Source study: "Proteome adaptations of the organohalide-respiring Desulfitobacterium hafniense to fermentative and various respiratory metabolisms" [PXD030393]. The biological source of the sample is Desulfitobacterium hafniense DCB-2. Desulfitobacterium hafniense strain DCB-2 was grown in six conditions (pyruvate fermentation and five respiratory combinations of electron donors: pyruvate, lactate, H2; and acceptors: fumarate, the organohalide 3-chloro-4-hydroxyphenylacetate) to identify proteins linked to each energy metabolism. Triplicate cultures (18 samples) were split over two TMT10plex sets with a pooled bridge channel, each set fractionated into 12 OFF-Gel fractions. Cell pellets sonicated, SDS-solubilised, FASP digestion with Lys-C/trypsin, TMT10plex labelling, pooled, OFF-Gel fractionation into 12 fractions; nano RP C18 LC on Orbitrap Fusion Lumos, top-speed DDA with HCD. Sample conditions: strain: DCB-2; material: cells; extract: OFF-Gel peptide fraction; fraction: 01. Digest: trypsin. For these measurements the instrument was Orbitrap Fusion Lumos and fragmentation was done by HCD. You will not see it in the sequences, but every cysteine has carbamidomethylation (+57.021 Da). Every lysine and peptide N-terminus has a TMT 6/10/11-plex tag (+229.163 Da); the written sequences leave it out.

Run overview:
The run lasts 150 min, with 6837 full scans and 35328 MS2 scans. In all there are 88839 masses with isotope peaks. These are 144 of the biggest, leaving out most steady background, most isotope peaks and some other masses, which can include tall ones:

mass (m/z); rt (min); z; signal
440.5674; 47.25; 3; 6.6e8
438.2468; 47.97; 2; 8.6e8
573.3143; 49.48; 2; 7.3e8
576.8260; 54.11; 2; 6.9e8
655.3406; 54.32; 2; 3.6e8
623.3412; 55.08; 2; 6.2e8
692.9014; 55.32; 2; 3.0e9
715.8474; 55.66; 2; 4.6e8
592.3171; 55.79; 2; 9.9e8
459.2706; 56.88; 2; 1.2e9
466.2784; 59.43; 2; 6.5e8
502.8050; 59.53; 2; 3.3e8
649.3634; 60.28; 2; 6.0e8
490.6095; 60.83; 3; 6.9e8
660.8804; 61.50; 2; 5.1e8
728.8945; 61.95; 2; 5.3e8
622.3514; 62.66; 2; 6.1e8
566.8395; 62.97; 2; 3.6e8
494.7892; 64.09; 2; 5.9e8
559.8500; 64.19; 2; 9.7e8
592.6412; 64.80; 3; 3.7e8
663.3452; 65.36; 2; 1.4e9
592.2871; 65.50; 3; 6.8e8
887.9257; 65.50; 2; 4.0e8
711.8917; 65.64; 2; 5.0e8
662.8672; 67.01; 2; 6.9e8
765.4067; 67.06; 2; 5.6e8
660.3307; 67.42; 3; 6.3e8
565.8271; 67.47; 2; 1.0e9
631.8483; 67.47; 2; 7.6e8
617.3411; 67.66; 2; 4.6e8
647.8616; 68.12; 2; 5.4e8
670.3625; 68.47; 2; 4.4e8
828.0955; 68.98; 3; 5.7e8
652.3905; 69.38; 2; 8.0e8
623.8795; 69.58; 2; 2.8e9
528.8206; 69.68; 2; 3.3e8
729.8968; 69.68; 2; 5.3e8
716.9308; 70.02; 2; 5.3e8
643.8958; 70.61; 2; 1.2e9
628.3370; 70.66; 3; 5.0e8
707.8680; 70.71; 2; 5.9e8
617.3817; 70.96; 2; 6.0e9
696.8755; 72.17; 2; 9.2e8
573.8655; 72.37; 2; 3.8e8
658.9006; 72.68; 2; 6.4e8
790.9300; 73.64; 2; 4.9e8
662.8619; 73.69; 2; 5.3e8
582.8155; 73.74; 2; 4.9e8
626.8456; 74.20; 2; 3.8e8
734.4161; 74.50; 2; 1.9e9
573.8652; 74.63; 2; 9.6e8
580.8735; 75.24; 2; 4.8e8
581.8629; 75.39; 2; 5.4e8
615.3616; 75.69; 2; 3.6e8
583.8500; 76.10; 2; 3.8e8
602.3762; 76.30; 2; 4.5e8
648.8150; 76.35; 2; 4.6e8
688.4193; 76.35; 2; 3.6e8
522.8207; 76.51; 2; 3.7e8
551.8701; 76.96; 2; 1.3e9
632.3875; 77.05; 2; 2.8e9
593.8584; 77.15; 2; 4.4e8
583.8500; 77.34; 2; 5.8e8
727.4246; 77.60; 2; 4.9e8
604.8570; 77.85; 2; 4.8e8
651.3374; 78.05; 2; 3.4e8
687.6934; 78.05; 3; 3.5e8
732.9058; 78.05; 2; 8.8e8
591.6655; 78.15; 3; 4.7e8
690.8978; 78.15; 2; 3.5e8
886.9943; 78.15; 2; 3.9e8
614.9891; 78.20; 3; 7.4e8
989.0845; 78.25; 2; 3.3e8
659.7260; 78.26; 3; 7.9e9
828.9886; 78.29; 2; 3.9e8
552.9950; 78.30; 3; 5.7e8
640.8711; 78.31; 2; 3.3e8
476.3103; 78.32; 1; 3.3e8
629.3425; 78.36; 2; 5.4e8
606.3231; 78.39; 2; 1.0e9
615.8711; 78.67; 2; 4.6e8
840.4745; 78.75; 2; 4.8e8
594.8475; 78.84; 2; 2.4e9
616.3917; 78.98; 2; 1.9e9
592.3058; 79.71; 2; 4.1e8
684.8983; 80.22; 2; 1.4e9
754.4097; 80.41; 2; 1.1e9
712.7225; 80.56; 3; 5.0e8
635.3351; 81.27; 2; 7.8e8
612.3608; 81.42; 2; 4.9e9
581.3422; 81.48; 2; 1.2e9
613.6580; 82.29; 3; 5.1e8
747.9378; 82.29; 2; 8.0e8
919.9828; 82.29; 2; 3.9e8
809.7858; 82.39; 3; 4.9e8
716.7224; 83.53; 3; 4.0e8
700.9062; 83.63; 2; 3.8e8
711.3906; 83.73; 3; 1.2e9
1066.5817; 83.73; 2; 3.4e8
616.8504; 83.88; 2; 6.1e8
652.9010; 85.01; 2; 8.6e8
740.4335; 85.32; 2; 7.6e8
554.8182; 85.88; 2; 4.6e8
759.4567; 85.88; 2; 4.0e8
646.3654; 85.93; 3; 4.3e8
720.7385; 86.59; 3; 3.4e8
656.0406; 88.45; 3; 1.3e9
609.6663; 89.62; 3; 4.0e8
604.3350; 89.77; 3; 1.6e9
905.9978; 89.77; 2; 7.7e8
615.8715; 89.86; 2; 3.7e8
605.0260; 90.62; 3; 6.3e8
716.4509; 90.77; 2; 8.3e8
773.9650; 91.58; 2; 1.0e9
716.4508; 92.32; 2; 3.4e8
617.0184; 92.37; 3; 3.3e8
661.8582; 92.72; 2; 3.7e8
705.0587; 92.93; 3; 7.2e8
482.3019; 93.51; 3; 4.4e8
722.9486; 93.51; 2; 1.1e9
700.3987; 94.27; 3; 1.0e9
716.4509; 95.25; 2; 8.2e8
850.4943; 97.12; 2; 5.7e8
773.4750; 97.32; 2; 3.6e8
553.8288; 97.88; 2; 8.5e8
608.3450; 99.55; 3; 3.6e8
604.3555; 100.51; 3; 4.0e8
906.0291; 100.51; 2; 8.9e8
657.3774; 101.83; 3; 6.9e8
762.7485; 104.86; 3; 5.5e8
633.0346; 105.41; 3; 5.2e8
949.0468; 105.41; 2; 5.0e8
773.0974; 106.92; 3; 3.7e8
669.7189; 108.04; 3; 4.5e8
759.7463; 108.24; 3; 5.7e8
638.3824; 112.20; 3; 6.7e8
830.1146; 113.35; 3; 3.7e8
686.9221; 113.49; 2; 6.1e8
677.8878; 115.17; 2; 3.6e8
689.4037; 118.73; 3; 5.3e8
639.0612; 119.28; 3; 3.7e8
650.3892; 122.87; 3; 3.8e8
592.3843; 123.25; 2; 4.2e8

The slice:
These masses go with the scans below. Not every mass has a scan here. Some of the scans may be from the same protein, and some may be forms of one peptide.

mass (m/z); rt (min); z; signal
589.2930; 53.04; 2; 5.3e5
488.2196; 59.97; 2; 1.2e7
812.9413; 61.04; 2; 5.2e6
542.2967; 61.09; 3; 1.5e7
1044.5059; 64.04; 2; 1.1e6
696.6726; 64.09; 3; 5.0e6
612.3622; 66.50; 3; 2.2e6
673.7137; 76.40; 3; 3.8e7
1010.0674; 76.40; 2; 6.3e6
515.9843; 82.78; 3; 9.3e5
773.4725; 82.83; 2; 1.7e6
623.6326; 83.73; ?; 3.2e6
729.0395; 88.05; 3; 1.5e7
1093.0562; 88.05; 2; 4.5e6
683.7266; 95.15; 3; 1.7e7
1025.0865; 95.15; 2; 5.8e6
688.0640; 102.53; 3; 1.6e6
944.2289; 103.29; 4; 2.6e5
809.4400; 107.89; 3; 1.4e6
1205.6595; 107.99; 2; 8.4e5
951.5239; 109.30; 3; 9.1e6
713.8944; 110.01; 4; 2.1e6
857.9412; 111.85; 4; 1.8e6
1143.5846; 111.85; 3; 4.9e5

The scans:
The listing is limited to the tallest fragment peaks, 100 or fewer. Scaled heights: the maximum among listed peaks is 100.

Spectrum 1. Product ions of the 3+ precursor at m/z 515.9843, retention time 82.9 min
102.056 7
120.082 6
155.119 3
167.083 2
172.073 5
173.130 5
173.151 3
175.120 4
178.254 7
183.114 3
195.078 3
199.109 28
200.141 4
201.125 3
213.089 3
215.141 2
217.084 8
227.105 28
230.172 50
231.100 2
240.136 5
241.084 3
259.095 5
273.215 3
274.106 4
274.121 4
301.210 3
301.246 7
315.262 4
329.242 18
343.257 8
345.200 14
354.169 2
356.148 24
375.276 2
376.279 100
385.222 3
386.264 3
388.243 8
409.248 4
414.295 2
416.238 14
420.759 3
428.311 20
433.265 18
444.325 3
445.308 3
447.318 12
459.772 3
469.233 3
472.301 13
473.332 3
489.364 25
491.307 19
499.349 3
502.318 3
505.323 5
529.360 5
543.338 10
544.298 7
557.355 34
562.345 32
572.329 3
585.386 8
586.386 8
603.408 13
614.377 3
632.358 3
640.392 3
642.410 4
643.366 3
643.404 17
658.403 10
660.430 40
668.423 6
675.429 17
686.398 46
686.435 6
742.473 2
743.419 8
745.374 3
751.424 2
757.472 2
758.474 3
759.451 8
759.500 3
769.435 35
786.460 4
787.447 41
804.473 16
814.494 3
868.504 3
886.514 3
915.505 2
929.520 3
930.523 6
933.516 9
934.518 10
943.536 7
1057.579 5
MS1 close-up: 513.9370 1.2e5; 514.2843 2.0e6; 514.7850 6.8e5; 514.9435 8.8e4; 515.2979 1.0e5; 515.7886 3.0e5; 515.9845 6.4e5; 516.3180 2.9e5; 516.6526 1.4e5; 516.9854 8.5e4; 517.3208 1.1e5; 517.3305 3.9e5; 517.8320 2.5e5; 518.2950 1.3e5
Sequence: VVEETVGNIK
How sure: 0.99
Protein: Methyl-accepting chemotaxis sensory transducer with Cache sensor (Dhaf_3311, B8G2H9)
Peak identities: immonium E 102.056, int. GN 172.073, int. TV-28 173.130, int. TV-18 183.114, int. TV 201.125, int. ET-18 213.089, intact tag 230.172, int. ET 231.100, int. EE-18 241.084, int. EE 259.095, a1 301.246, b1 329.242, y1 376.279, b2 428.311, y2 489.364, a3 529.360, b3 557.355, y3-17 586.386, y3 603.408, y4-17 643.404, a4 658.403, y4 660.430, b4 686.398, y5-17 742.473, a5 759.451, y5 759.500, b5-18 769.435, b5 787.447, b6-18 868.504, b6 886.514, b7 943.536, b8 1057.579

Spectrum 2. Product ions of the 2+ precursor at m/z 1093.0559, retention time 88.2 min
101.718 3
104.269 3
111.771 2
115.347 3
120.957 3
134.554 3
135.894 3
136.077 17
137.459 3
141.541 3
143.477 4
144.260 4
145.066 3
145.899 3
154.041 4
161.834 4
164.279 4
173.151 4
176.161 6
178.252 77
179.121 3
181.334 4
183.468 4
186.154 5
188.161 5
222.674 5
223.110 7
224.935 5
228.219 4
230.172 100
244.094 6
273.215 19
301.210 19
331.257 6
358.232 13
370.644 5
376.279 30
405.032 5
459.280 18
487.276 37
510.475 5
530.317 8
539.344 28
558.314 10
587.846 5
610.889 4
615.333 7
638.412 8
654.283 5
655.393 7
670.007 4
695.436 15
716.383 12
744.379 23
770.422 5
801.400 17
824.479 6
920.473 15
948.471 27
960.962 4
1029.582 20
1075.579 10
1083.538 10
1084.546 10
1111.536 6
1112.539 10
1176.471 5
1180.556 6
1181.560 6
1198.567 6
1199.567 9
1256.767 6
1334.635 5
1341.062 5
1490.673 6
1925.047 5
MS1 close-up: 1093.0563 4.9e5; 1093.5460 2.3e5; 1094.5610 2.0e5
Sequence: AGEAGEGFYSYEGVYK
How sure: 0.99
Protein: Methyl-accepting chemotaxis sensory transducer with Cache sensor (Dhaf_3311, B8G2H9)
Peak identities: immonium Y 136.077, intact tag 230.172, int. GEG 244.094, a1 273.215, b1 301.210, b2 358.232, y1 376.279, a3 459.280, b3 487.276, a4 530.317, y2 539.344, b4 558.314, b5 615.333, y3 638.412, y4 695.436, a6 716.383, b6 744.379, b7 801.400, y5 824.479, a8 920.473, b8 948.471, a9 1083.538, prec-17^2 1084.546, b9 1111.536, b10-18 1180.556, b10-18 M+1 1181.560, b10 1198.567, b12 1490.673

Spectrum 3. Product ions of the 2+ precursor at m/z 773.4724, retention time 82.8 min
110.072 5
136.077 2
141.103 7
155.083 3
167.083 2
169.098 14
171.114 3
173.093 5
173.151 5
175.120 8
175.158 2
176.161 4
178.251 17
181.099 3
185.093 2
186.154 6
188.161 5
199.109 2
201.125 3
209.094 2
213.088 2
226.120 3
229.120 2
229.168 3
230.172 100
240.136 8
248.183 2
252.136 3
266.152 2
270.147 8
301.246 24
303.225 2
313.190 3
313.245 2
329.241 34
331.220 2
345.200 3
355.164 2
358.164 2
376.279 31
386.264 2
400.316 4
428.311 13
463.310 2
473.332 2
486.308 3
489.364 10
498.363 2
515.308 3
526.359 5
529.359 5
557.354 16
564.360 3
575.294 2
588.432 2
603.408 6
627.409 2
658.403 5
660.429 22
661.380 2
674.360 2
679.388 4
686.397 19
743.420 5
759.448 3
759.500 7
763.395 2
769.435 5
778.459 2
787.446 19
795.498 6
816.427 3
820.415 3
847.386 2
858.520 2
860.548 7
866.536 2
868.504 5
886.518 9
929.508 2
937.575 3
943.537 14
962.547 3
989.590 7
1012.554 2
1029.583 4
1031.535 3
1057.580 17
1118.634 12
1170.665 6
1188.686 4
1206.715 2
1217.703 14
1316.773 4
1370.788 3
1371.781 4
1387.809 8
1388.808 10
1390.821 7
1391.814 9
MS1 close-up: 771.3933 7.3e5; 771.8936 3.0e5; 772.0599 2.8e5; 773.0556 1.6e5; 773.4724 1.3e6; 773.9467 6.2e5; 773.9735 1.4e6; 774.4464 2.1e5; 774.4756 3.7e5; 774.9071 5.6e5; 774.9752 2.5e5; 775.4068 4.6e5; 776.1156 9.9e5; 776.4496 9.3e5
Same neutral mass as scan 1, in a different charge state and at about the same time. The peaks in common include scan 1's b6, b7, b8, y1, y2, y3, y4 and y5.
Sequence: VVEETVGNIK
How sure: 0.99
Protein: Methyl-accepting chemotaxis sensory transducer with Cache sensor (Dhaf_3311, B8G2H9)
Peak identities: int. TV 201.125, int. VE 229.120, intact tag 230.172, a1 301.246, b1 329.241, int. VEE 358.164, y1 376.279, a2 400.316, b2 428.311, y2 489.364, a3 529.359, b3 557.354, y3 603.408, a4 658.403, y4 660.429, b4 686.397, a5 759.448, y5 759.500, b5-18 769.435, b5 787.446, a6 858.520, y6 860.548, b6-18 868.504, b6 886.518, b7 943.537, y7 989.590, a8 1029.583, b8 1057.580, y8 1118.634, b9 1170.665, y9 1217.703

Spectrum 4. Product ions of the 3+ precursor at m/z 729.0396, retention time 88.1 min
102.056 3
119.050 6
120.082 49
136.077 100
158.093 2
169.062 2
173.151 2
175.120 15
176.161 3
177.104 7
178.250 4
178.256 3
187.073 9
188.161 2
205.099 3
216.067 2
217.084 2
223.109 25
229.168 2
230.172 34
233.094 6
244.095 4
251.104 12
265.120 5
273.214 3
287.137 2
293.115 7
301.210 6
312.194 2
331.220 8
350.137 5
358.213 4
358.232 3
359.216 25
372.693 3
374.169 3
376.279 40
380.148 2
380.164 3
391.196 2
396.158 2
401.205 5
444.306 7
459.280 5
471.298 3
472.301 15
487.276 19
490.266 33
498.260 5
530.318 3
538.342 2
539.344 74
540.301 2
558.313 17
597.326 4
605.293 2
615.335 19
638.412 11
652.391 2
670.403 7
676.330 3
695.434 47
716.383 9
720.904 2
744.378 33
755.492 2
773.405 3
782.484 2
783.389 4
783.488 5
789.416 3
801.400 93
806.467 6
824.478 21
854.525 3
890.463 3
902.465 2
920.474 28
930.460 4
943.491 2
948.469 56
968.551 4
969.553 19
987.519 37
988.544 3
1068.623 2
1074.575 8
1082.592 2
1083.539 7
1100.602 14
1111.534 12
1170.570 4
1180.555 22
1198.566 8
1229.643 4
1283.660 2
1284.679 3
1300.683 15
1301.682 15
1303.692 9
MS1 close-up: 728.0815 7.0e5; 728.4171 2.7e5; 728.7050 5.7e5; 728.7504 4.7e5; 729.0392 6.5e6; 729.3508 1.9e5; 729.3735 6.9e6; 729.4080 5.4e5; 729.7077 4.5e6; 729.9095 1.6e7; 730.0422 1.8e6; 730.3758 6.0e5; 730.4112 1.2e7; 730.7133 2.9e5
Same neutral mass as scan 2, at another charge and at about the same time. The peaks in common include scan 2's b8, b9, b10, y1, y2, y3, y4 and y5.
Sequence: AGEAGEGFYSYEGVYK
How sure: 0.99
Protein: Methyl-accepting chemotaxis sensory transducer with Cache sensor (Dhaf_3311, B8G2H9)
Peak identities: immonium E 102.056, immonium F 120.082, immonium Y 136.077, int. GE-18 169.062, int. GF-28 177.104, int. GE 187.073, int. GF 205.099, int. YS-28 223.109, intact tag 230.172, int. YS-18 233.094, int. GEG 244.095, int. YS 251.104, int. YE-28 265.120, a1 273.214, int. YE 293.115, b1 301.210, int. YEG 350.137, b2 358.232, y1 376.279, int. SYE 380.148, a3 459.280, b3 487.276, a4 530.318, y2 539.344, b4-18 540.301, b4 558.313, b5-18 597.326, b5 615.335, y3 638.412, y4 695.434, a6 716.383, b6 744.378, a7 773.405, b7-18 783.389, b7 801.400, y5-18 806.467, y5 824.478, a8 920.474, b8-18 930.460, b8 948.469, y7 1074.575, a9 1083.539, b9 1111.534, a10 1170.570, b10-18 1180.555, b10 1198.566
Apparently also in the isolation window: ELPTLADVSER [z=2] - y1 175.120, y3 391.196, b2 472.301, y4 490.266, y5 605.293, b4 670.403, y6 676.330, b5 783.488, y7 789.416, b6 854.525, y8 890.463, b7 969.553, y9 987.519, b8 1068.623, y10 1100.602

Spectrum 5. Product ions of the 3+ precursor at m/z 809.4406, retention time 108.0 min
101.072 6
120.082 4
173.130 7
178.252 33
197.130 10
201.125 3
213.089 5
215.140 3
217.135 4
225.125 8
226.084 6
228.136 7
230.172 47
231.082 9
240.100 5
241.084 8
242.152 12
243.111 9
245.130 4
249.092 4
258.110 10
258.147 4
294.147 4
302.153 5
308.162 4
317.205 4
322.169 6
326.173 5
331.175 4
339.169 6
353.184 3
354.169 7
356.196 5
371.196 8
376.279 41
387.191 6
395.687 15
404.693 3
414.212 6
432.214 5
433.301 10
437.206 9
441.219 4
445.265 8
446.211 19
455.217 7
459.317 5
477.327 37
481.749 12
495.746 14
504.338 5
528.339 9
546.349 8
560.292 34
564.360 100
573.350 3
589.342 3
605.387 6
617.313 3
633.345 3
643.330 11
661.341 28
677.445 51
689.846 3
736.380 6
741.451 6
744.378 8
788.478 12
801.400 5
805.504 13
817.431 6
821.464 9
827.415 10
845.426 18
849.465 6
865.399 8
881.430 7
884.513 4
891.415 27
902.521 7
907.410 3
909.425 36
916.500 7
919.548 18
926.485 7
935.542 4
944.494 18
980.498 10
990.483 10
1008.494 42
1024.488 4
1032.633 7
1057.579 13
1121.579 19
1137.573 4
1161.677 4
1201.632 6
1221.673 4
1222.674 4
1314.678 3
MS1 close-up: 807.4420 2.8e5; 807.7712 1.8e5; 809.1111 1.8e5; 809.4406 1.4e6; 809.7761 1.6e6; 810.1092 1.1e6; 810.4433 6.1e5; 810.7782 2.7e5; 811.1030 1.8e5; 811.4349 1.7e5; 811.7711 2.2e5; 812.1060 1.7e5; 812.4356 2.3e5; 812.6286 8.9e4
Sequence: SQDTM[+31.9898]TVLQELNQLSTK
How sure: 0.90
Protein: Methyl-accepting chemotaxis sensory transducer with Cache sensor (Dhaf_3311, B8G2H9)
Peak identities: immonium Q 101.072, intact tag 230.172, b1 317.205, int. LQE-18 353.184, int. LNQ 356.196, int. LQE 371.196, y1 376.279, b2 445.265, y2-18 459.317, y2 477.327, y3-18 546.349, b3 560.292, y3 564.360, a4 633.345, b4-18 643.330, b4 661.341, y4 677.445, y5-17 788.478, y5 805.504, y6-17 902.521, b6-18 907.410, y6 919.548, b7 1024.488, y7 1032.633, b8 1137.573, y8 1161.677

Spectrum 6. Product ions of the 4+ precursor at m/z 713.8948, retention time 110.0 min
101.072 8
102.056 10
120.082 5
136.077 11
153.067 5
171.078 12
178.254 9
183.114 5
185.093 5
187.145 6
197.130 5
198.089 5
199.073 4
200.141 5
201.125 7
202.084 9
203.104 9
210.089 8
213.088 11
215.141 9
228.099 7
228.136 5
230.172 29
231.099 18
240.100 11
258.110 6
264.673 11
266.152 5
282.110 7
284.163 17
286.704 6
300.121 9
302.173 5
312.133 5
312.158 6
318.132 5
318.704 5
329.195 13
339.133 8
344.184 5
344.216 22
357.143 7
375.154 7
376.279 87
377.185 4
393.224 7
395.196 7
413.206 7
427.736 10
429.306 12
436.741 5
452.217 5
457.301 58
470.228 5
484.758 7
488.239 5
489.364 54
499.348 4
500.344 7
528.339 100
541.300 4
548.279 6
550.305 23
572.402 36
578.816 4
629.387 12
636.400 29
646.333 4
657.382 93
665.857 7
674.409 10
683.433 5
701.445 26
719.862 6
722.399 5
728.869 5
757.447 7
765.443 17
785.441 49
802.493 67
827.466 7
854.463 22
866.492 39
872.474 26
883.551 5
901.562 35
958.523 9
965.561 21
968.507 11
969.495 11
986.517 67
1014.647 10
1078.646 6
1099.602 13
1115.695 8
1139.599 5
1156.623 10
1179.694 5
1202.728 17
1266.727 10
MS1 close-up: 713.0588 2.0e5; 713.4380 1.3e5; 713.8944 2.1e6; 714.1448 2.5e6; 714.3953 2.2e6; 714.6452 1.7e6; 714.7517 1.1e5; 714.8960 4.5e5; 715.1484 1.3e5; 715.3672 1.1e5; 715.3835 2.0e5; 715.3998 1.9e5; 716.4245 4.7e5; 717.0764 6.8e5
Sequence: NLAEQSNLGSTEISTLVTEM[+15.9949]IK
How sure: 0.99
Protein: Methyl-accepting chemotaxis sensory transducer with Cache sensor (Dhaf_3311, B8G2H9)
Peak identities: immonium Q 101.072, immonium E 102.056, int. IS-18 183.114, int. TL-28 187.145, int. TL-18 197.130, int. NL-28 200.141, int. IS 201.125, int. SN 202.084, int. TE-28 203.104, int. TE-18 213.088, int. TL 215.141, int. NL 228.136, intact tag 230.172, int. TE 231.099, int. EQ-18 240.100, int. EQ 258.110, int. IST-18 284.163, y3-64^2 286.704, int. STE-18 300.121, int. IST 302.173, int. STE 318.132, y3^2 318.704, int. TEI 344.184, b1 344.216, int. GSTE 375.154, y1 376.279, a2 429.306, b2 457.301, y2 489.364, a3 500.344, b3 528.339, y3-64 572.402, a4 629.387, y3 636.400, b4 657.382, y4-64 701.445, a5 757.447, y4 765.443, b5 785.441, y5-64 802.493, b6-18 854.463, y5 866.492, b6 872.474, y6-64 901.562, a7 958.523, y6 965.561, b7-18 968.507, b7-17 969.495, b7 986.517, y7-64 1014.647, y7 1078.646, b8 1099.602, y8-64 1115.695, b9-17 1139.599, b9 1156.623, y8 1179.694, y9-64 1202.728, y9 1266.727

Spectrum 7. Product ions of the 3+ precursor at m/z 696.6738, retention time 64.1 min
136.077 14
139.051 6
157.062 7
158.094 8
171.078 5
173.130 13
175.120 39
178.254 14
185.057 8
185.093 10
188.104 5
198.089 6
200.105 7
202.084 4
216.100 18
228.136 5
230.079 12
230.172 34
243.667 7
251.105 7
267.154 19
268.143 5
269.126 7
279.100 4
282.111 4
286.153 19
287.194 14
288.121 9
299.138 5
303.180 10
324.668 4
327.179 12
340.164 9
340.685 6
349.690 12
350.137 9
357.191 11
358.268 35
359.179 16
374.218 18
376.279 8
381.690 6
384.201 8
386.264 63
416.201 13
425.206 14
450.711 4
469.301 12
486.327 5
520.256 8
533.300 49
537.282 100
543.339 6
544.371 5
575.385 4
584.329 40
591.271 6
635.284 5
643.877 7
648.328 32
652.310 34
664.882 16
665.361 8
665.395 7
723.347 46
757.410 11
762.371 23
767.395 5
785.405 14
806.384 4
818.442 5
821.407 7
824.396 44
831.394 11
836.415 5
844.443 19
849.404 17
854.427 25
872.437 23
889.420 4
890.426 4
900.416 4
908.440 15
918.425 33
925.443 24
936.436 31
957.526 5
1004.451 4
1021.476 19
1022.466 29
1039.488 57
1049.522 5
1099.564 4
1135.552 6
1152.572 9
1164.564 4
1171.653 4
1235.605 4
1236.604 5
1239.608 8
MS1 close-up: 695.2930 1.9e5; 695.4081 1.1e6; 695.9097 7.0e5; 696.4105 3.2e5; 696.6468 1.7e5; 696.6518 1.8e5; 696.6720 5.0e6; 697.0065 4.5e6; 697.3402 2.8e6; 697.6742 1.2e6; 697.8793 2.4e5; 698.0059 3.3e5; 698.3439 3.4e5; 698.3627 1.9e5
Sequence: GVM[+15.9949]DNSSINTTADYAQR
How sure: 0.99
Protein: Methyl-accepting chemotaxis sensory transducer with Cache sensor (Dhaf_3311, B8G2H9)
Peak identities: immonium Y 136.077, y1-17 158.094, y1 175.120, int. NT-28 188.104, int. NT-18 198.089, int. AQ 200.105, int. NS 202.084, int. NT 216.100, int. IN 228.136, int. DN 230.079, intact tag 230.172, int. DY-28 251.105, int. DY 279.100, y2-17 286.153, b1 287.194, int. TAD 288.121, y2 303.180, int. ADY 350.137, y3-17 357.191, a2 358.268, y3 374.218, b2 386.264, b3-64 469.301, y4-17 520.256, b3 533.300, y4 537.282, b4-64 584.329, y5-17 635.284, b4 648.328, y5 652.310, y6 723.347, b5 762.371, b6-64 785.405, y7-18 806.384, a6 821.407, y7 824.396, b6-18 831.394, b6 849.404, b7-64 872.437, a7 908.440, b7-18 918.425, y8 925.443, b7 936.436, y9-18 1021.476, y9-17 1022.466, y9 1039.488, b8 1049.522, b9-64 1099.564, y10-17 1135.552, y10 1152.572, y11 1239.608

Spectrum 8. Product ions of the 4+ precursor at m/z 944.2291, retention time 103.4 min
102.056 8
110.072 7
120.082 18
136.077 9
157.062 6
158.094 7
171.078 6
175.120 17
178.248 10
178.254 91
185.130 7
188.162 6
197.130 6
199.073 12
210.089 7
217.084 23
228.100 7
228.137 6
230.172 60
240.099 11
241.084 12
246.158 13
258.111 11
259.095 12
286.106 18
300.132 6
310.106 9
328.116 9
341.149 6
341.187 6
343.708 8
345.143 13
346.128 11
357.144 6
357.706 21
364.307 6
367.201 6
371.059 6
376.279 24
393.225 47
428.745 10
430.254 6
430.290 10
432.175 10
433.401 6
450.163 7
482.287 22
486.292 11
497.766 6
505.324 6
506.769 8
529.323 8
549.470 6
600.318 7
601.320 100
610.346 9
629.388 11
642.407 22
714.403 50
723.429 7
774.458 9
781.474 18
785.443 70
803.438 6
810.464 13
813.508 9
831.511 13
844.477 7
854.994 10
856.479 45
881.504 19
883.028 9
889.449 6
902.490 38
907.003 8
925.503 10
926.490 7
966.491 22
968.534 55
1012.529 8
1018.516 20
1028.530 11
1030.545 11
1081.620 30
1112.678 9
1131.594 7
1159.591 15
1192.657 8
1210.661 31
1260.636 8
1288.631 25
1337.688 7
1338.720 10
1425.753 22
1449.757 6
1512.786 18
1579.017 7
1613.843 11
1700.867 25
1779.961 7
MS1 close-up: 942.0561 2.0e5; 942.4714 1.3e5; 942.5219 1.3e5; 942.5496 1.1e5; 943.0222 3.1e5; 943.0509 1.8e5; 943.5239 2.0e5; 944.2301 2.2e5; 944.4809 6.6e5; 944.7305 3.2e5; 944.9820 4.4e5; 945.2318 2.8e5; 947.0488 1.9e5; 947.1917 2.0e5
Sequence: GAQDLAASSEELAASSEQVSTSSQEISASIQHVAR
How sure: 0.99
Protein: Methyl-accepting chemotaxis sensory transducer with Cache sensor (Dhaf_3311, B8G2H9)
Peak identities: immonium E 102.056, immonium H 110.072, y1-17 158.094, y1 175.120, int. LA 185.130, int. SE-18 199.073, int. SE 217.084, int. QV 228.137, intact tag 230.172, int. EQ-18 240.099, int. EE-18 241.084, y2 246.158, int. EQ 258.111, int. EE 259.095, int. SEE-18 328.116, int. SEQ 345.143, int. SEE 346.128, int. SSEQ 432.175, y4 482.287, b3 486.292, b4 601.320, y5 610.346, b5 714.403, y6 723.429, b6 785.443, y7 810.464, b7 856.479, y8 881.504, b8-18 925.503, b8-17 926.490, y9 968.534, b9-18 1012.529, b9 1030.545, y10 1081.620, a10 1131.594, b10 1159.591, y11-18 1192.657, y11 1210.661, a11 1260.636, b11 1288.631, y12 1338.720, y13 1425.753, y14 1512.786, y15 1613.843, y16 1700.867

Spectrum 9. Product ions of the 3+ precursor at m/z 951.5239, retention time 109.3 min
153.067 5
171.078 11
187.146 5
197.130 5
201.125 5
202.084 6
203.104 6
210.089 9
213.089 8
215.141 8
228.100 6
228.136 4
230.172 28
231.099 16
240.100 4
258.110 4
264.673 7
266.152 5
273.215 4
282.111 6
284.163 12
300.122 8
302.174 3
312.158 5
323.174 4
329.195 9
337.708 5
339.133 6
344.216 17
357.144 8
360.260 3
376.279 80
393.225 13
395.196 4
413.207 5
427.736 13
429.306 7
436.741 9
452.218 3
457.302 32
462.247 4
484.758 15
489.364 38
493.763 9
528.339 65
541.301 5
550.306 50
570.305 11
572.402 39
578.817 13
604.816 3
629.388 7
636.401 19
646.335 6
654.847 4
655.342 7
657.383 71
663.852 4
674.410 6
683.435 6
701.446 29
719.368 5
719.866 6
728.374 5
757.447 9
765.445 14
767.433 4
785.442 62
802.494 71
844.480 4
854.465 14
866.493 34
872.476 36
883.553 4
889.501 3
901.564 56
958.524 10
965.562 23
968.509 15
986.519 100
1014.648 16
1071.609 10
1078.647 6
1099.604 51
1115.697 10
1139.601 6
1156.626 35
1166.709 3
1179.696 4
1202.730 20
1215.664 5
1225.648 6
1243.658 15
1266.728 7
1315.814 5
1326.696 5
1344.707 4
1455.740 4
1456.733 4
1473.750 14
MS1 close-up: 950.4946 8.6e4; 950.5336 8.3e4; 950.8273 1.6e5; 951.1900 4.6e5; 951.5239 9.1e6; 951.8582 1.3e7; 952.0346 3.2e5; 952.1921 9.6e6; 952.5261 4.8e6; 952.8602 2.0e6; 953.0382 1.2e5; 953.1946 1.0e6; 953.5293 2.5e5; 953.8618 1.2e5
The same neutral mass as scan 6, in a different charge state. Shared peaks include that scan's y2, y3, y4, y5, y6, y7, y8 and y9.
Sequence: NLAEQSNLGSTEISTLVTEM[+15.9949]IK
How sure: 0.99
Protein: Methyl-accepting chemotaxis sensory transducer with Cache sensor (Dhaf_3311, B8G2H9)
Peak identities: int. TL-28 187.146, int. TL-18 197.130, int. IS 201.125, int. SN 202.084, int. TE-28 203.104, int. TE-18 213.089, int. TL 215.141, int. NL 228.136, intact tag 230.172, int. TE 231.099, int. EQ-18 240.100, int. EQ 258.110, int. IST-18 284.163, int. IST 302.174, b1 344.216, y1 376.279, a2 429.306, b2 457.302, y2 489.364, b3 528.339, y3-64 572.402, a4 629.388, y3 636.401, b4 657.383, y4-64 701.446, a5 757.447, y4 765.445, b5-18 767.433, b5 785.442, y5-64 802.494, a6 844.480, b6-18 854.465, y5 866.493, b6 872.476, y6-64 901.564, a7 958.524, y6 965.562, b7-18 968.509, b7 986.519, y7-64 1014.648, a8 1071.609, y7 1078.647, b8 1099.604, y8-64 1115.697, b9-17 1139.601, b9 1156.626, y8 1179.696, y9-64 1202.730, a10 1215.664, b10-18 1225.648, b10 1243.658, y9 1266.728, y10-64 1315.814, b11-18 1326.696, b11 1344.707, b12-18 1455.740, b12-17 1456.733, b12 1473.750

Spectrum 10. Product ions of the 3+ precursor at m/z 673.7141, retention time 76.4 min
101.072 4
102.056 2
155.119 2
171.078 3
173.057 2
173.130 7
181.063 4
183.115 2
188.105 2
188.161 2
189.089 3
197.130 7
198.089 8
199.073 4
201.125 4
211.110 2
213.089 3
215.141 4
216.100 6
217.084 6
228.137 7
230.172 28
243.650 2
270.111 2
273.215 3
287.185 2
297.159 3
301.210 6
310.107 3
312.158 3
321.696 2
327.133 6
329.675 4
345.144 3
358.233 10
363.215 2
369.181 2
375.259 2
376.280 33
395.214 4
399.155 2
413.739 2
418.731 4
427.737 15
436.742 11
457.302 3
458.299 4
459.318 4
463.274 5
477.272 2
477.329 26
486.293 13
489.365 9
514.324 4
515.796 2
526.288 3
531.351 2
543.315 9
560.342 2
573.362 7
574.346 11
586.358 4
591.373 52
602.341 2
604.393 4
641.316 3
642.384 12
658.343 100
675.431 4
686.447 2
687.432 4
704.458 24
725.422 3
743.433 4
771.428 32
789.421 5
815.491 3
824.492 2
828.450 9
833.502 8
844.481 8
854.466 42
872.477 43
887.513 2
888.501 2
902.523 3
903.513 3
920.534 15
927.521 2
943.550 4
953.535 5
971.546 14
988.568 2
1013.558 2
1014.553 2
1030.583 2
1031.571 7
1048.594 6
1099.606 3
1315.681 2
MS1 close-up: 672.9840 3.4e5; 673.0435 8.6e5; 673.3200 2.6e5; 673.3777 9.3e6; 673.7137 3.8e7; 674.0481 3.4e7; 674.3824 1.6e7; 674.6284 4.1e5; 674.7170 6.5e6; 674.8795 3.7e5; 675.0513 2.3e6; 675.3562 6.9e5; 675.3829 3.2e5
Sequence: AGQGDLTVQSEINTK
How sure: 0.99
Protein: Methyl-accepting chemotaxis sensory transducer with Cache sensor (Dhaf_3311, B8G2H9)
Peak identities: immonium Q 101.072, immonium E 102.056, int. GD 173.057, int. TV-28 173.130, int. TV-18 183.115, int. QS-28 188.105, int. SE-28 189.089, int. LT-18 197.130, int. QS-18 198.089, int. SE-18 199.073, int. TV 201.125, int. LT 215.141, int. QS 216.100, int. SE 217.084, int. VQ 228.137, intact tag 230.172, a1 273.215, y3-18^2 287.185, b1 301.210, int. QSE-18 327.133, int. QSE 345.144, b2 358.233, y1 376.280, a3 458.299, y2-18 459.318, y2 477.329, b3 486.293, y7-18^2 515.796, b4-17 526.288, b4 543.315, y3-18 573.362, y3-17 574.346, y3 591.373, b5-17 641.316, b5 658.343, y4-18 686.447, y4-17 687.432, y4 704.458, a6 743.433, b6 771.428, y5-18 815.491, y5 833.502, a7 844.481, b7-18 854.466, b7 872.477, y6-18 902.523, y6-17 903.513, y6 920.534, a8 943.550, b8-18 953.535, b8 971.546, y7-18 1030.583, y7-17 1031.571, y7 1048.594, b9 1099.606, b11 1315.681

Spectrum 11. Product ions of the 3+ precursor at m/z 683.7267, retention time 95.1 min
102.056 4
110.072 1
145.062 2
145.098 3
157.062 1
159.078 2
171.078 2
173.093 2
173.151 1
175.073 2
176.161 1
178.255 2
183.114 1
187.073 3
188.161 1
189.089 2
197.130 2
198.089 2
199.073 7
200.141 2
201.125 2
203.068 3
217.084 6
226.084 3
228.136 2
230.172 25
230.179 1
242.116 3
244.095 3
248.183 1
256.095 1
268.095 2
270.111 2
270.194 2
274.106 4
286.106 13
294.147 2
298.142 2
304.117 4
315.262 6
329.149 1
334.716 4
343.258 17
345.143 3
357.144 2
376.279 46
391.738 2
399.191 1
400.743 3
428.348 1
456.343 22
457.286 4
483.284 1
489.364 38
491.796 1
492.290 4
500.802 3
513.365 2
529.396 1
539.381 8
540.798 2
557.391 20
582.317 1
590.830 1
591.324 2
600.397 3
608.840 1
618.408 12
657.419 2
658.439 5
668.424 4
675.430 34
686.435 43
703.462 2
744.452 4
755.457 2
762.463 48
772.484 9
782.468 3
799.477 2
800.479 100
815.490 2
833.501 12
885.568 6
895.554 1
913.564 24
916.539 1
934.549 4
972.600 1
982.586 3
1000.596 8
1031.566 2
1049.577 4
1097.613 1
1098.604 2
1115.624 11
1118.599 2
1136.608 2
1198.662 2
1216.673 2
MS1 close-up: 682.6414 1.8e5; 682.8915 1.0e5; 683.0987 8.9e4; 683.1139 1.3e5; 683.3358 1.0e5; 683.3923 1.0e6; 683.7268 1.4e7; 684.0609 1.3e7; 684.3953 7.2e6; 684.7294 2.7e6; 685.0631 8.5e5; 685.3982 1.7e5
Sequence: ILTENLSDTASGELK
How sure: 0.99
Protein: Methyl-accepting chemotaxis sensory transducer with Cache sensor (Dhaf_3311, B8G2H9)
Peak identities: immonium E 102.056, int. SG 145.062, int. TA-28 145.098, int. AS 159.078, int. TA 173.093, int. SD-28 175.073, int. LS-18 183.114, int. GE 187.073, int. DT-28 189.089, int. DT-18 199.073, int. NL-28 200.141, int. LS 201.125, int. SD 203.068, int. DT 217.084, int. EN-18 226.084, int. NL 228.136, intact tag 230.172, int. EN 244.095, int. SGE-18 256.095, int. SGE 274.106, int. SDT-18 286.106, int. SDT 304.117, a1 315.262, b1 343.258, int. TEN 345.143, y1 376.279, a2 428.348, b2 456.343, y2 489.364, a3 529.396, b3-18 539.381, b3 557.391, y3-18 600.397, y3 618.408, y4-18 657.419, a4 658.439, b4-18 668.424, y4 675.430, b4 686.435, y5-18 744.452, y5 762.463, a5 772.484, b5-18 782.468, b5 800.479, y6-18 815.490, y6 833.501, a6 885.568, b6-18 895.554, b6 913.564, y7-18 916.539, y7 934.549, a7 972.600, b7-18 982.586, b7 1000.596, y8-18 1031.566, y8 1049.577, b8-18 1097.613, b8-17 1098.604, b8 1115.624, y9-18 1118.599, y9 1136.608, b9-18 1198.662, b9 1216.673

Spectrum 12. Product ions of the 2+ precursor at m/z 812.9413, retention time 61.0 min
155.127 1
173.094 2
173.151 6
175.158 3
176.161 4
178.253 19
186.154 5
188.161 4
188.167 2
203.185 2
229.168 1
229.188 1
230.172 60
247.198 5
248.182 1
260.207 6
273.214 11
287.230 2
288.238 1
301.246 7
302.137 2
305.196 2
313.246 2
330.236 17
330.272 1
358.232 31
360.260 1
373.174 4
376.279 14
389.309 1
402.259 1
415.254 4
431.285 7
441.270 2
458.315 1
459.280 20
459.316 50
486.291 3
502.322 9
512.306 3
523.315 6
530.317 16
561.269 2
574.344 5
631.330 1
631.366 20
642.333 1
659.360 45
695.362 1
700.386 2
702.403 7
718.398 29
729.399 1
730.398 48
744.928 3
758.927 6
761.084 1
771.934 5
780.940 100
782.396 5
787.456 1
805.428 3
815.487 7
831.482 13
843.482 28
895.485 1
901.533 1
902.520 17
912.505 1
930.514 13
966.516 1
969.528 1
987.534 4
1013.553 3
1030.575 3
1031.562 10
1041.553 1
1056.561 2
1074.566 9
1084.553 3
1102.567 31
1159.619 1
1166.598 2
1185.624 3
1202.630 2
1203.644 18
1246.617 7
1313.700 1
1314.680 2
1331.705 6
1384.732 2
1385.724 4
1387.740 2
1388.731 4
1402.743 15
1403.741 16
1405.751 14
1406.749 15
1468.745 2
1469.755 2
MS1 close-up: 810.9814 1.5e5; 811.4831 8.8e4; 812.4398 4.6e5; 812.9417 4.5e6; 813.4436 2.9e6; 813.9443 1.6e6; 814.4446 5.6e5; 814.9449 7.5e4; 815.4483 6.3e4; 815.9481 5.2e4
Sequence: QTAEAISGDM[+15.9949]K
How sure: 0.99
Protein: Methyl-accepting chemotaxis sensory transducer with Cache sensor (Dhaf_3311, B8G2H9)
Peak identities: intact tag 230.172, int. TAE 302.137, a1 330.236, b1 358.232, int. TAEA 373.174, y1 376.279, a2 431.285, b2-18 441.270, b2 459.280, y2-64 459.316, a3 502.322, b3-18 512.306, y2 523.315, b3 530.317, y3-64 574.344, a4 631.366, b4-17 642.333, b4 659.360, y4 695.362, a5 702.403, y5-64 718.398, b5 730.398, prec-64^2 780.940, y5 782.396, a6 815.487, y6-64 831.482, b6 843.482, y6 895.485, a7 902.520, b7-18 912.505, b7 930.514, y7 966.516, b8-18 969.528, b8 987.534, y8-64 1031.562, a9 1074.566, b9-18 1084.553, b9 1102.567, y9 1166.598, y10-64 1203.644

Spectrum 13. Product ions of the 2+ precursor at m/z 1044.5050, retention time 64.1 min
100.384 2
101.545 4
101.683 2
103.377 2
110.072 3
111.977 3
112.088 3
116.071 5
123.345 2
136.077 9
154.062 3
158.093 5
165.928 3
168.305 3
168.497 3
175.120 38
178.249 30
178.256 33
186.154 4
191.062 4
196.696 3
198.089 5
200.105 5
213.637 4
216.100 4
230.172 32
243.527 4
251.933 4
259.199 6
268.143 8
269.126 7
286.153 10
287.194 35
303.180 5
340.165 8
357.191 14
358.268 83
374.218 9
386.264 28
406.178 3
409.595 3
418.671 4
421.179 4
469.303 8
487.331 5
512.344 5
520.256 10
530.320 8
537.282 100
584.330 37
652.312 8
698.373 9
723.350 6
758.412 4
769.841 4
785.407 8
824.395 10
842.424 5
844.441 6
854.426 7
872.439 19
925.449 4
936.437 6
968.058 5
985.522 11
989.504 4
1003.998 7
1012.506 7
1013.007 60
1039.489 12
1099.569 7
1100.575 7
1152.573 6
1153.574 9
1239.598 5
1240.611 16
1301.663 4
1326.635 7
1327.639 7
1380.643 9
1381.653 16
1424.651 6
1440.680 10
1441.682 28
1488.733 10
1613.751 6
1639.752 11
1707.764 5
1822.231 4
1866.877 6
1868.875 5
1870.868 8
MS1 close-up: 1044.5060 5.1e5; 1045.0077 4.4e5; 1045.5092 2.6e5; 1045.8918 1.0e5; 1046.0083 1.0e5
Same neutral mass as scan 7, in a different charge state and at about the same time. The peaks in common include scan 7's y4, y5, y6, y7, y8, y9, y10 and y11.
Sequence: GVM[+15.9949]DNSSINTTADYAQR
How sure: 0.99
Protein: Methyl-accepting chemotaxis sensory transducer with Cache sensor (Dhaf_3311, B8G2H9)
Peak identities: immonium R-17 112.088, immonium Y 136.077, y1-17 158.093, y1 175.120, int. NT-18 198.089, int. AQ 200.105, int. NT 216.100, intact tag 230.172, a1 259.199, y2-17 286.153, b1 287.194, y2 303.180, y3-17 357.191, a2 358.268, y3 374.218, b2 386.264, b3-64 469.303, y4-17 520.256, y4 537.282, b4-64 584.330, y5 652.312, b5-64 698.373, y6 723.350, y14-17^2 769.841, b6-64 785.407, y7 824.395, b7-64 872.439, y8 925.449, b7 936.437, b8-64 985.522, prec-64^2 1012.506, y9 1039.489, b9-64 1099.569, b9-64 M+1 1100.575, y10 1152.573, y11 1239.598, b11-64 1301.663, y12 1326.635, y12 M+1 1327.639, y13 1440.680

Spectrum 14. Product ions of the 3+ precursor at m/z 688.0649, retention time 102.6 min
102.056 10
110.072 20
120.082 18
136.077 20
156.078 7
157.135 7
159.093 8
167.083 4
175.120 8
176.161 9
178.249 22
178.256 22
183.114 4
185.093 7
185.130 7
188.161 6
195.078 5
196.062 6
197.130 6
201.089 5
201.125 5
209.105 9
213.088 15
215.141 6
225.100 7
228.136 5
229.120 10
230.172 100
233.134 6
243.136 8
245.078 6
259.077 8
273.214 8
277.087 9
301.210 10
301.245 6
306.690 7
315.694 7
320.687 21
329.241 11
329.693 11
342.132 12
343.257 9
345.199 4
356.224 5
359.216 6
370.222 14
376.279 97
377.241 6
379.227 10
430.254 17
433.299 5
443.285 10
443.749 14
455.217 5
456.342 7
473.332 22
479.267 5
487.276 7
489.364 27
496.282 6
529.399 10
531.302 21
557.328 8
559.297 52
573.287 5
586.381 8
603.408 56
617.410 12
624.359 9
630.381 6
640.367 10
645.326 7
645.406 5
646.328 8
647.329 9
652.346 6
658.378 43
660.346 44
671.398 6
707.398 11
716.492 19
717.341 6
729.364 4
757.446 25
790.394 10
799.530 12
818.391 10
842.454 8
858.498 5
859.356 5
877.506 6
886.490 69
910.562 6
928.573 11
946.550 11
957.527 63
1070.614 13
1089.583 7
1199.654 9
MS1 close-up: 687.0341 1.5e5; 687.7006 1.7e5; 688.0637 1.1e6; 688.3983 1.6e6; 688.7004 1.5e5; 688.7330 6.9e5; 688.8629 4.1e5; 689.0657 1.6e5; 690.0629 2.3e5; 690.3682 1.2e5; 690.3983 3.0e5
Sequence: VNNTVEAIEM[+15.9949]INIK
How sure: 0.99
Protein: Methyl-accepting chemotaxis sensory transducer with Cache sensor (Dhaf_3311, B8G2H9)
Peak identities: immonium E 102.056, intact tag 230.172, a1 301.245, b1 329.241, y1 376.279, b2 443.285, y2 489.364, b3 557.328, y3-17 586.381, y3 603.408, a4 630.381, b4-18 640.367, b4 658.378, y4 716.492, b5 757.446, y5-64 799.530, a6 858.498, b6 886.490, y6-64 928.573, b7 957.527, b8 1070.614, b9 1199.654

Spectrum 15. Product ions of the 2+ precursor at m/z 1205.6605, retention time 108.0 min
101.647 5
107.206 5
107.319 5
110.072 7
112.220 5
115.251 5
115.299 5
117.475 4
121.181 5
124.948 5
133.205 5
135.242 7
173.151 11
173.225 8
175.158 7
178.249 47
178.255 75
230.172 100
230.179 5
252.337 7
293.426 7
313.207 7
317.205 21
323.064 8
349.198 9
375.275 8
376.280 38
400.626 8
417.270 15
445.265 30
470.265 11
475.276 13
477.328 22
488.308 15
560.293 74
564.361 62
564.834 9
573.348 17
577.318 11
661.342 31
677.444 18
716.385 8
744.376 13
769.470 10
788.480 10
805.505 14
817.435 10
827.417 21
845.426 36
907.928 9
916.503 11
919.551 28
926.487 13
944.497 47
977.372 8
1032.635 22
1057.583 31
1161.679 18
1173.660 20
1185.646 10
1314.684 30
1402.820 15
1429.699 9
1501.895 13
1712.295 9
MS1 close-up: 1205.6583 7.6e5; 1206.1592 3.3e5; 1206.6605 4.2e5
Compared with scan 5, the neutral mass is about 15.99 Da lighter. Recurring here: that scan's y1, y2, y3, y4, y5, y6, y7 and y8.
Sequence: SQDTM[+15.9949]TVLQELNQLSTK
How sure: 0.98
Protein: Methyl-accepting chemotaxis sensory transducer with Cache sensor (Dhaf_3311, B8G2H9)
Peak identities: intact tag 230.172, b1 317.205, y1 376.280, a2 417.270, b2 445.265, int. VLQE 470.265, y2 477.328, b3 560.293, y3 564.361, b4 661.342, y4 677.444, b5-64 744.376, y5-17 788.480, y5 805.505, b6-64 845.426, y6 919.551, b7-64 944.497, y7 1032.635, b8-64 1057.583, y8 1161.679, prec-64^2 1173.660, b9-64 1185.646, b10-64 1314.684, y10 1402.820, y11 1501.895

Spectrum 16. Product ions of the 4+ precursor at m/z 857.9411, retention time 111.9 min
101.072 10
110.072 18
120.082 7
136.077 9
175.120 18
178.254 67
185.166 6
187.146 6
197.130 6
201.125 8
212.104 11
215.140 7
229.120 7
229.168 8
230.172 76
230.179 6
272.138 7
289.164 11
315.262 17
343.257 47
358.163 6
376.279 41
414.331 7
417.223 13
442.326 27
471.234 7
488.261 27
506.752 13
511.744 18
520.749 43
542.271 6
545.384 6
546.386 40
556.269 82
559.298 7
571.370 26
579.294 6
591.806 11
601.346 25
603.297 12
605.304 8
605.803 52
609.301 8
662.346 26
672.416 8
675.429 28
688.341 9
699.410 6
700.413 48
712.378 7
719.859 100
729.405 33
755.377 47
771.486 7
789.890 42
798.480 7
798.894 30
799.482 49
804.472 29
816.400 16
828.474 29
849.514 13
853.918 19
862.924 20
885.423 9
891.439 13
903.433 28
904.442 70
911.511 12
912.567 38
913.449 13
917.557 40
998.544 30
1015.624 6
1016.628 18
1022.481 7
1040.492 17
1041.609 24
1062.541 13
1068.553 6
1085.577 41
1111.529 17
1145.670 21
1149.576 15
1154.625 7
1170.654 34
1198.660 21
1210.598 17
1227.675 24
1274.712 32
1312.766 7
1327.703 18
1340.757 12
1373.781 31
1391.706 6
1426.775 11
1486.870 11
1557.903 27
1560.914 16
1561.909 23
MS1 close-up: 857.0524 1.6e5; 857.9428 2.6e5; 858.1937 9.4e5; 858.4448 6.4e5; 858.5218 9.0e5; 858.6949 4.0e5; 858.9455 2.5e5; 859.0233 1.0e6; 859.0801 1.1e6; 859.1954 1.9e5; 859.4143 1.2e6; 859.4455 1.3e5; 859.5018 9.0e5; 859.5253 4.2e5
Sequence: EAEEQSHAVLDASQTLVELSSM[+15.9949]VQLAQNR
How sure: 0.99
Protein: Methyl-accepting chemotaxis sensory transducer with Cache sensor (Dhaf_3311, B8G2H9)
Peak identities: immonium Q 101.072, immonium H 110.072, y1 175.120, int. TL-28 187.146, int. TL-18 197.130, int. LS 201.125, int. TL 215.140, int. LD 229.120, intact tag 230.172, y2-17 272.138, y2 289.164, y3 417.223, y4-17 471.234, y4 488.261, b7-18^2 511.744, b7^2 520.749, b8^2 556.269, b3 559.298, y5 601.346, b9^2 605.803, b10^2 662.346, b4 688.341, y6-17 712.378, b11^2 719.859, y6 729.405, b12^2 755.377, b13-18^2 789.890, b13^2 798.894, b5 816.400, y7 828.474, b14-18^2 853.918, b14^2 862.924, b6-18 885.423, b6 903.433, b15-18^2 904.442, y8-64 911.511, b15^2 913.449, y9-64 998.544, b7-18 1022.481, b7 1040.492, y9 1062.541, y10-64 1085.577, b8 1111.529, y10 1149.576, y11-64 1198.660, b9 1210.598, y12-64 1327.703, y12 1391.706, y13-64 1426.775

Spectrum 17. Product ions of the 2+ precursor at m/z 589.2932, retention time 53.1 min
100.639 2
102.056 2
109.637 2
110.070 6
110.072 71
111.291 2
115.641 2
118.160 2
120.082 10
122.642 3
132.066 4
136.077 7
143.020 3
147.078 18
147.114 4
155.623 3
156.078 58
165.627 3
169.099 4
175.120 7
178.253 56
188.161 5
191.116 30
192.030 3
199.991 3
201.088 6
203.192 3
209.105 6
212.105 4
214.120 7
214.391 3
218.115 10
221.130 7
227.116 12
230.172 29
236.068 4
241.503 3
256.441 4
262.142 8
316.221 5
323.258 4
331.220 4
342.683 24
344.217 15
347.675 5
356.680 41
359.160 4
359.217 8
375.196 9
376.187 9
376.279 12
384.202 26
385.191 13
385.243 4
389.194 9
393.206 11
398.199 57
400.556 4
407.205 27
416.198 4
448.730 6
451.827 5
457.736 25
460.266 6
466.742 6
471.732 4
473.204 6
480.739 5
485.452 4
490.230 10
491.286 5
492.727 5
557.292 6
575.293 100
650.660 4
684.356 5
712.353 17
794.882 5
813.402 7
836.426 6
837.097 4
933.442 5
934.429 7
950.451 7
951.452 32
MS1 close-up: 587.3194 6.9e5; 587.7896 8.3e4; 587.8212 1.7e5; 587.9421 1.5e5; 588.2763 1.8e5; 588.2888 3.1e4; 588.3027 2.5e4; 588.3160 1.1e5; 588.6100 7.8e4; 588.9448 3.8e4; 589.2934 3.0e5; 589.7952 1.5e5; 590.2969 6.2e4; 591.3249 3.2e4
Sequence: ETDHTFAQ
How sure: 0.98
Protein: Methyl-accepting chemotaxis sensory transducer with Cache sensor (Dhaf_3311, B8G2H9)
Peak identities: immonium E 102.056, immonium H 110.072, immonium F 120.082, y1 147.078, y2-17 201.088, y2 218.115, intact tag 230.172, a1 331.220, b4-18^2 347.675, b4^2 356.680, b1 359.217, b5-18^2 398.199, b5^2 407.205, b2 460.266, b6-18^2 471.732, b6^2 480.739, b3 575.293, a4 684.356, b4 712.353, b5 813.402

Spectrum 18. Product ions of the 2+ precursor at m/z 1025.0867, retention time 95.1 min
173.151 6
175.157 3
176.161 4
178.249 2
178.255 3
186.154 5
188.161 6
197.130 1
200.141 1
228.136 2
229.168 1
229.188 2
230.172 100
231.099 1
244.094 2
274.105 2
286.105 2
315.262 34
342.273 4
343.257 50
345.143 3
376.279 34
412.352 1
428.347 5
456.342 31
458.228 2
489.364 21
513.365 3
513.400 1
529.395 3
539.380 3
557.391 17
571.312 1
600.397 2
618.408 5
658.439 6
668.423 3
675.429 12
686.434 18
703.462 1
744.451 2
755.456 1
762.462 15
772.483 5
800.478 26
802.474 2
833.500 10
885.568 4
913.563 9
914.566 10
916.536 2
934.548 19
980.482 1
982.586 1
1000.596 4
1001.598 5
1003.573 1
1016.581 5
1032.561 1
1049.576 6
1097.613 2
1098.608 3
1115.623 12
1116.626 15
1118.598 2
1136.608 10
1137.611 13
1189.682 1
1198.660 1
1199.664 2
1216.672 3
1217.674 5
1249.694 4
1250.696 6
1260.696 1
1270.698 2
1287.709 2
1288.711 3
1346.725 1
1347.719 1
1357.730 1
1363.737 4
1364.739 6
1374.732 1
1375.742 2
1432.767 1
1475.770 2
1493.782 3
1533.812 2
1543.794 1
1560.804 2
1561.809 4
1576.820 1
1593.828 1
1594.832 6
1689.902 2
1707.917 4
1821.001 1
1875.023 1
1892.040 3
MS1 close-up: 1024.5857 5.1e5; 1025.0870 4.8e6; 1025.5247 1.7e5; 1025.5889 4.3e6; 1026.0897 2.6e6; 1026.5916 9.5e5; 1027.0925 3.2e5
The same neutral mass as scan 11, in a different charge state and at about the same time. Recurring here: scan 11's y2, y3, y4, y5, y6, y7, y8 and y9.
Sequence: ILTENLSDTASGELK
How sure: 0.99
Protein: Methyl-accepting chemotaxis sensory transducer with Cache sensor (Dhaf_3311, B8G2H9)
Peak identities: int. NL-28 200.141, int. NL 228.136, intact tag 230.172, int. TE 231.099, int. EN 244.094, int. SGE 274.105, a1 315.262, b1 343.257, int. TEN 345.143, y1 376.279, a2 428.347, b2 456.342, int. LTEN 458.228, y2 489.364, a3 529.395, b3-18 539.380, b3 557.391, y3-18 600.397, y3 618.408, a4 658.439, b4-18 668.423, y4 675.429, b4 686.434, y5-18 744.451, y5 762.462, a5 772.483, b5 800.478, y6 833.500, a6 885.568, b6 913.563, b6 M+1 914.566, y7-18 916.536, y7 934.548, b7-18 982.586, b7 1000.596, b7 M+1 1001.598, prec-17^2 1016.581, y8 1049.576, b8-18 1097.613, b8 1115.623, b8 M+1 1116.626, y9-18 1118.598, y9 1136.608, y9 M+1 1137.611, b9-18 1198.660, b9 1216.672, b9 M+1 1217.674, y10 1249.694, y10 M+1 1250.696, b10 1287.709, y11 1363.737, y11 M+1 1364.739, b11 1374.732, b13-17 1543.794, b13 1560.804, y13 1593.828, y14-17 1689.902

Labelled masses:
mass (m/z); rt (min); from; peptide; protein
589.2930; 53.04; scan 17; ETDHTFAQ; Methyl-accepting chemotaxis sensory transducer with Cache sensor (B8G2H9)
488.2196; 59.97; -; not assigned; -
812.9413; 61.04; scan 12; QTAEAISGDM[+15.9949]K; Methyl-accepting chemotaxis sensory transducer with Cache sensor (B8G2H9)
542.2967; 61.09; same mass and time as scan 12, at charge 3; QTAEAISGDM[+15.9949]K; Methyl-accepting chemotaxis sensory transducer with Cache sensor (B8G2H9)
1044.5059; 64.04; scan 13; GVM[+15.9949]DNSSINTTADYAQR; Methyl-accepting chemotaxis sensory transducer with Cache sensor (B8G2H9)
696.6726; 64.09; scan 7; GVM[+15.9949]DNSSINTTADYAQR; Methyl-accepting chemotaxis sensory transducer with Cache sensor (B8G2H9)
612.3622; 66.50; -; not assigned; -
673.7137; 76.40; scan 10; AGQGDLTVQSEINTK; Methyl-accepting chemotaxis sensory transducer with Cache sensor (B8G2H9)
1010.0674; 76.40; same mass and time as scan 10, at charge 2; AGQGDLTVQSEINTK; Methyl-accepting chemotaxis sensory transducer with Cache sensor (B8G2H9)
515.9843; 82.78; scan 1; VVEETVGNIK; Methyl-accepting chemotaxis sensory transducer with Cache sensor (B8G2H9)
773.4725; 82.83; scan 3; VVEETVGNIK; Methyl-accepting chemotaxis sensory transducer with Cache sensor (B8G2H9)
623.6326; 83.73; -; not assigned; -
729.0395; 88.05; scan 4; AGEAGEGFYSYEGVYK; Methyl-accepting chemotaxis sensory transducer with Cache sensor (B8G2H9)
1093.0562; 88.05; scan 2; AGEAGEGFYSYEGVYK; Methyl-accepting chemotaxis sensory transducer with Cache sensor (B8G2H9)
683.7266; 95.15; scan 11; ILTENLSDTASGELK; Methyl-accepting chemotaxis sensory transducer with Cache sensor (B8G2H9)
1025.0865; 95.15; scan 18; ILTENLSDTASGELK; Methyl-accepting chemotaxis sensory transducer with Cache sensor (B8G2H9)
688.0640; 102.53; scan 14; VNNTVEAIEM[+15.9949]INIK; Methyl-accepting chemotaxis sensory transducer with Cache sensor (B8G2H9)
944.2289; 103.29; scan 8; GAQDLAASSEELAASSEQVSTSSQEISASIQHVAR; Methyl-accepting chemotaxis sensory transducer with Cache sensor (B8G2H9)
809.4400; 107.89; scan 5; SQDTM[+31.9898]TVLQELNQLSTK; Methyl-accepting chemotaxis sensory transducer with Cache sensor (B8G2H9)
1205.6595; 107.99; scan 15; SQDTM[+15.9949]TVLQELNQLSTK; Methyl-accepting chemotaxis sensory transducer with Cache sensor (B8G2H9)
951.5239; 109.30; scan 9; NLAEQSNLGSTEISTLVTEM[+15.9949]IK; Methyl-accepting chemotaxis sensory transducer with Cache sensor (B8G2H9)
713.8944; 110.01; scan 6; NLAEQSNLGSTEISTLVTEM[+15.9949]IK; Methyl-accepting chemotaxis sensory transducer with Cache sensor (B8G2H9)
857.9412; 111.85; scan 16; EAEEQSHAVLDASQTLVELSSM[+15.9949]VQLAQNR; Methyl-accepting chemotaxis sensory transducer with Cache sensor (B8G2H9)
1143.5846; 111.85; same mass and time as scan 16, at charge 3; EAEEQSHAVLDASQTLVELSSM[+15.9949]VQLAQNR; Methyl-accepting chemotaxis sensory transducer with Cache sensor (B8G2H9)

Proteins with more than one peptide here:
- Scans 1, 2, 3, 4, 5, 6, 7, 8, 9, 10, 11, 12, 13, 14, 15, 16, 17 and 18: 12 peptides of Methyl-accepting chemotaxis sensory transducer with Cache sensor (Dhaf_3311, B8G2H9). These scans cover residues 75-85, 143-159, 244-258, 266-281, 349-363, 390-453, 475-505, 550-571, 596-603 and 607-616 of its 695 residues.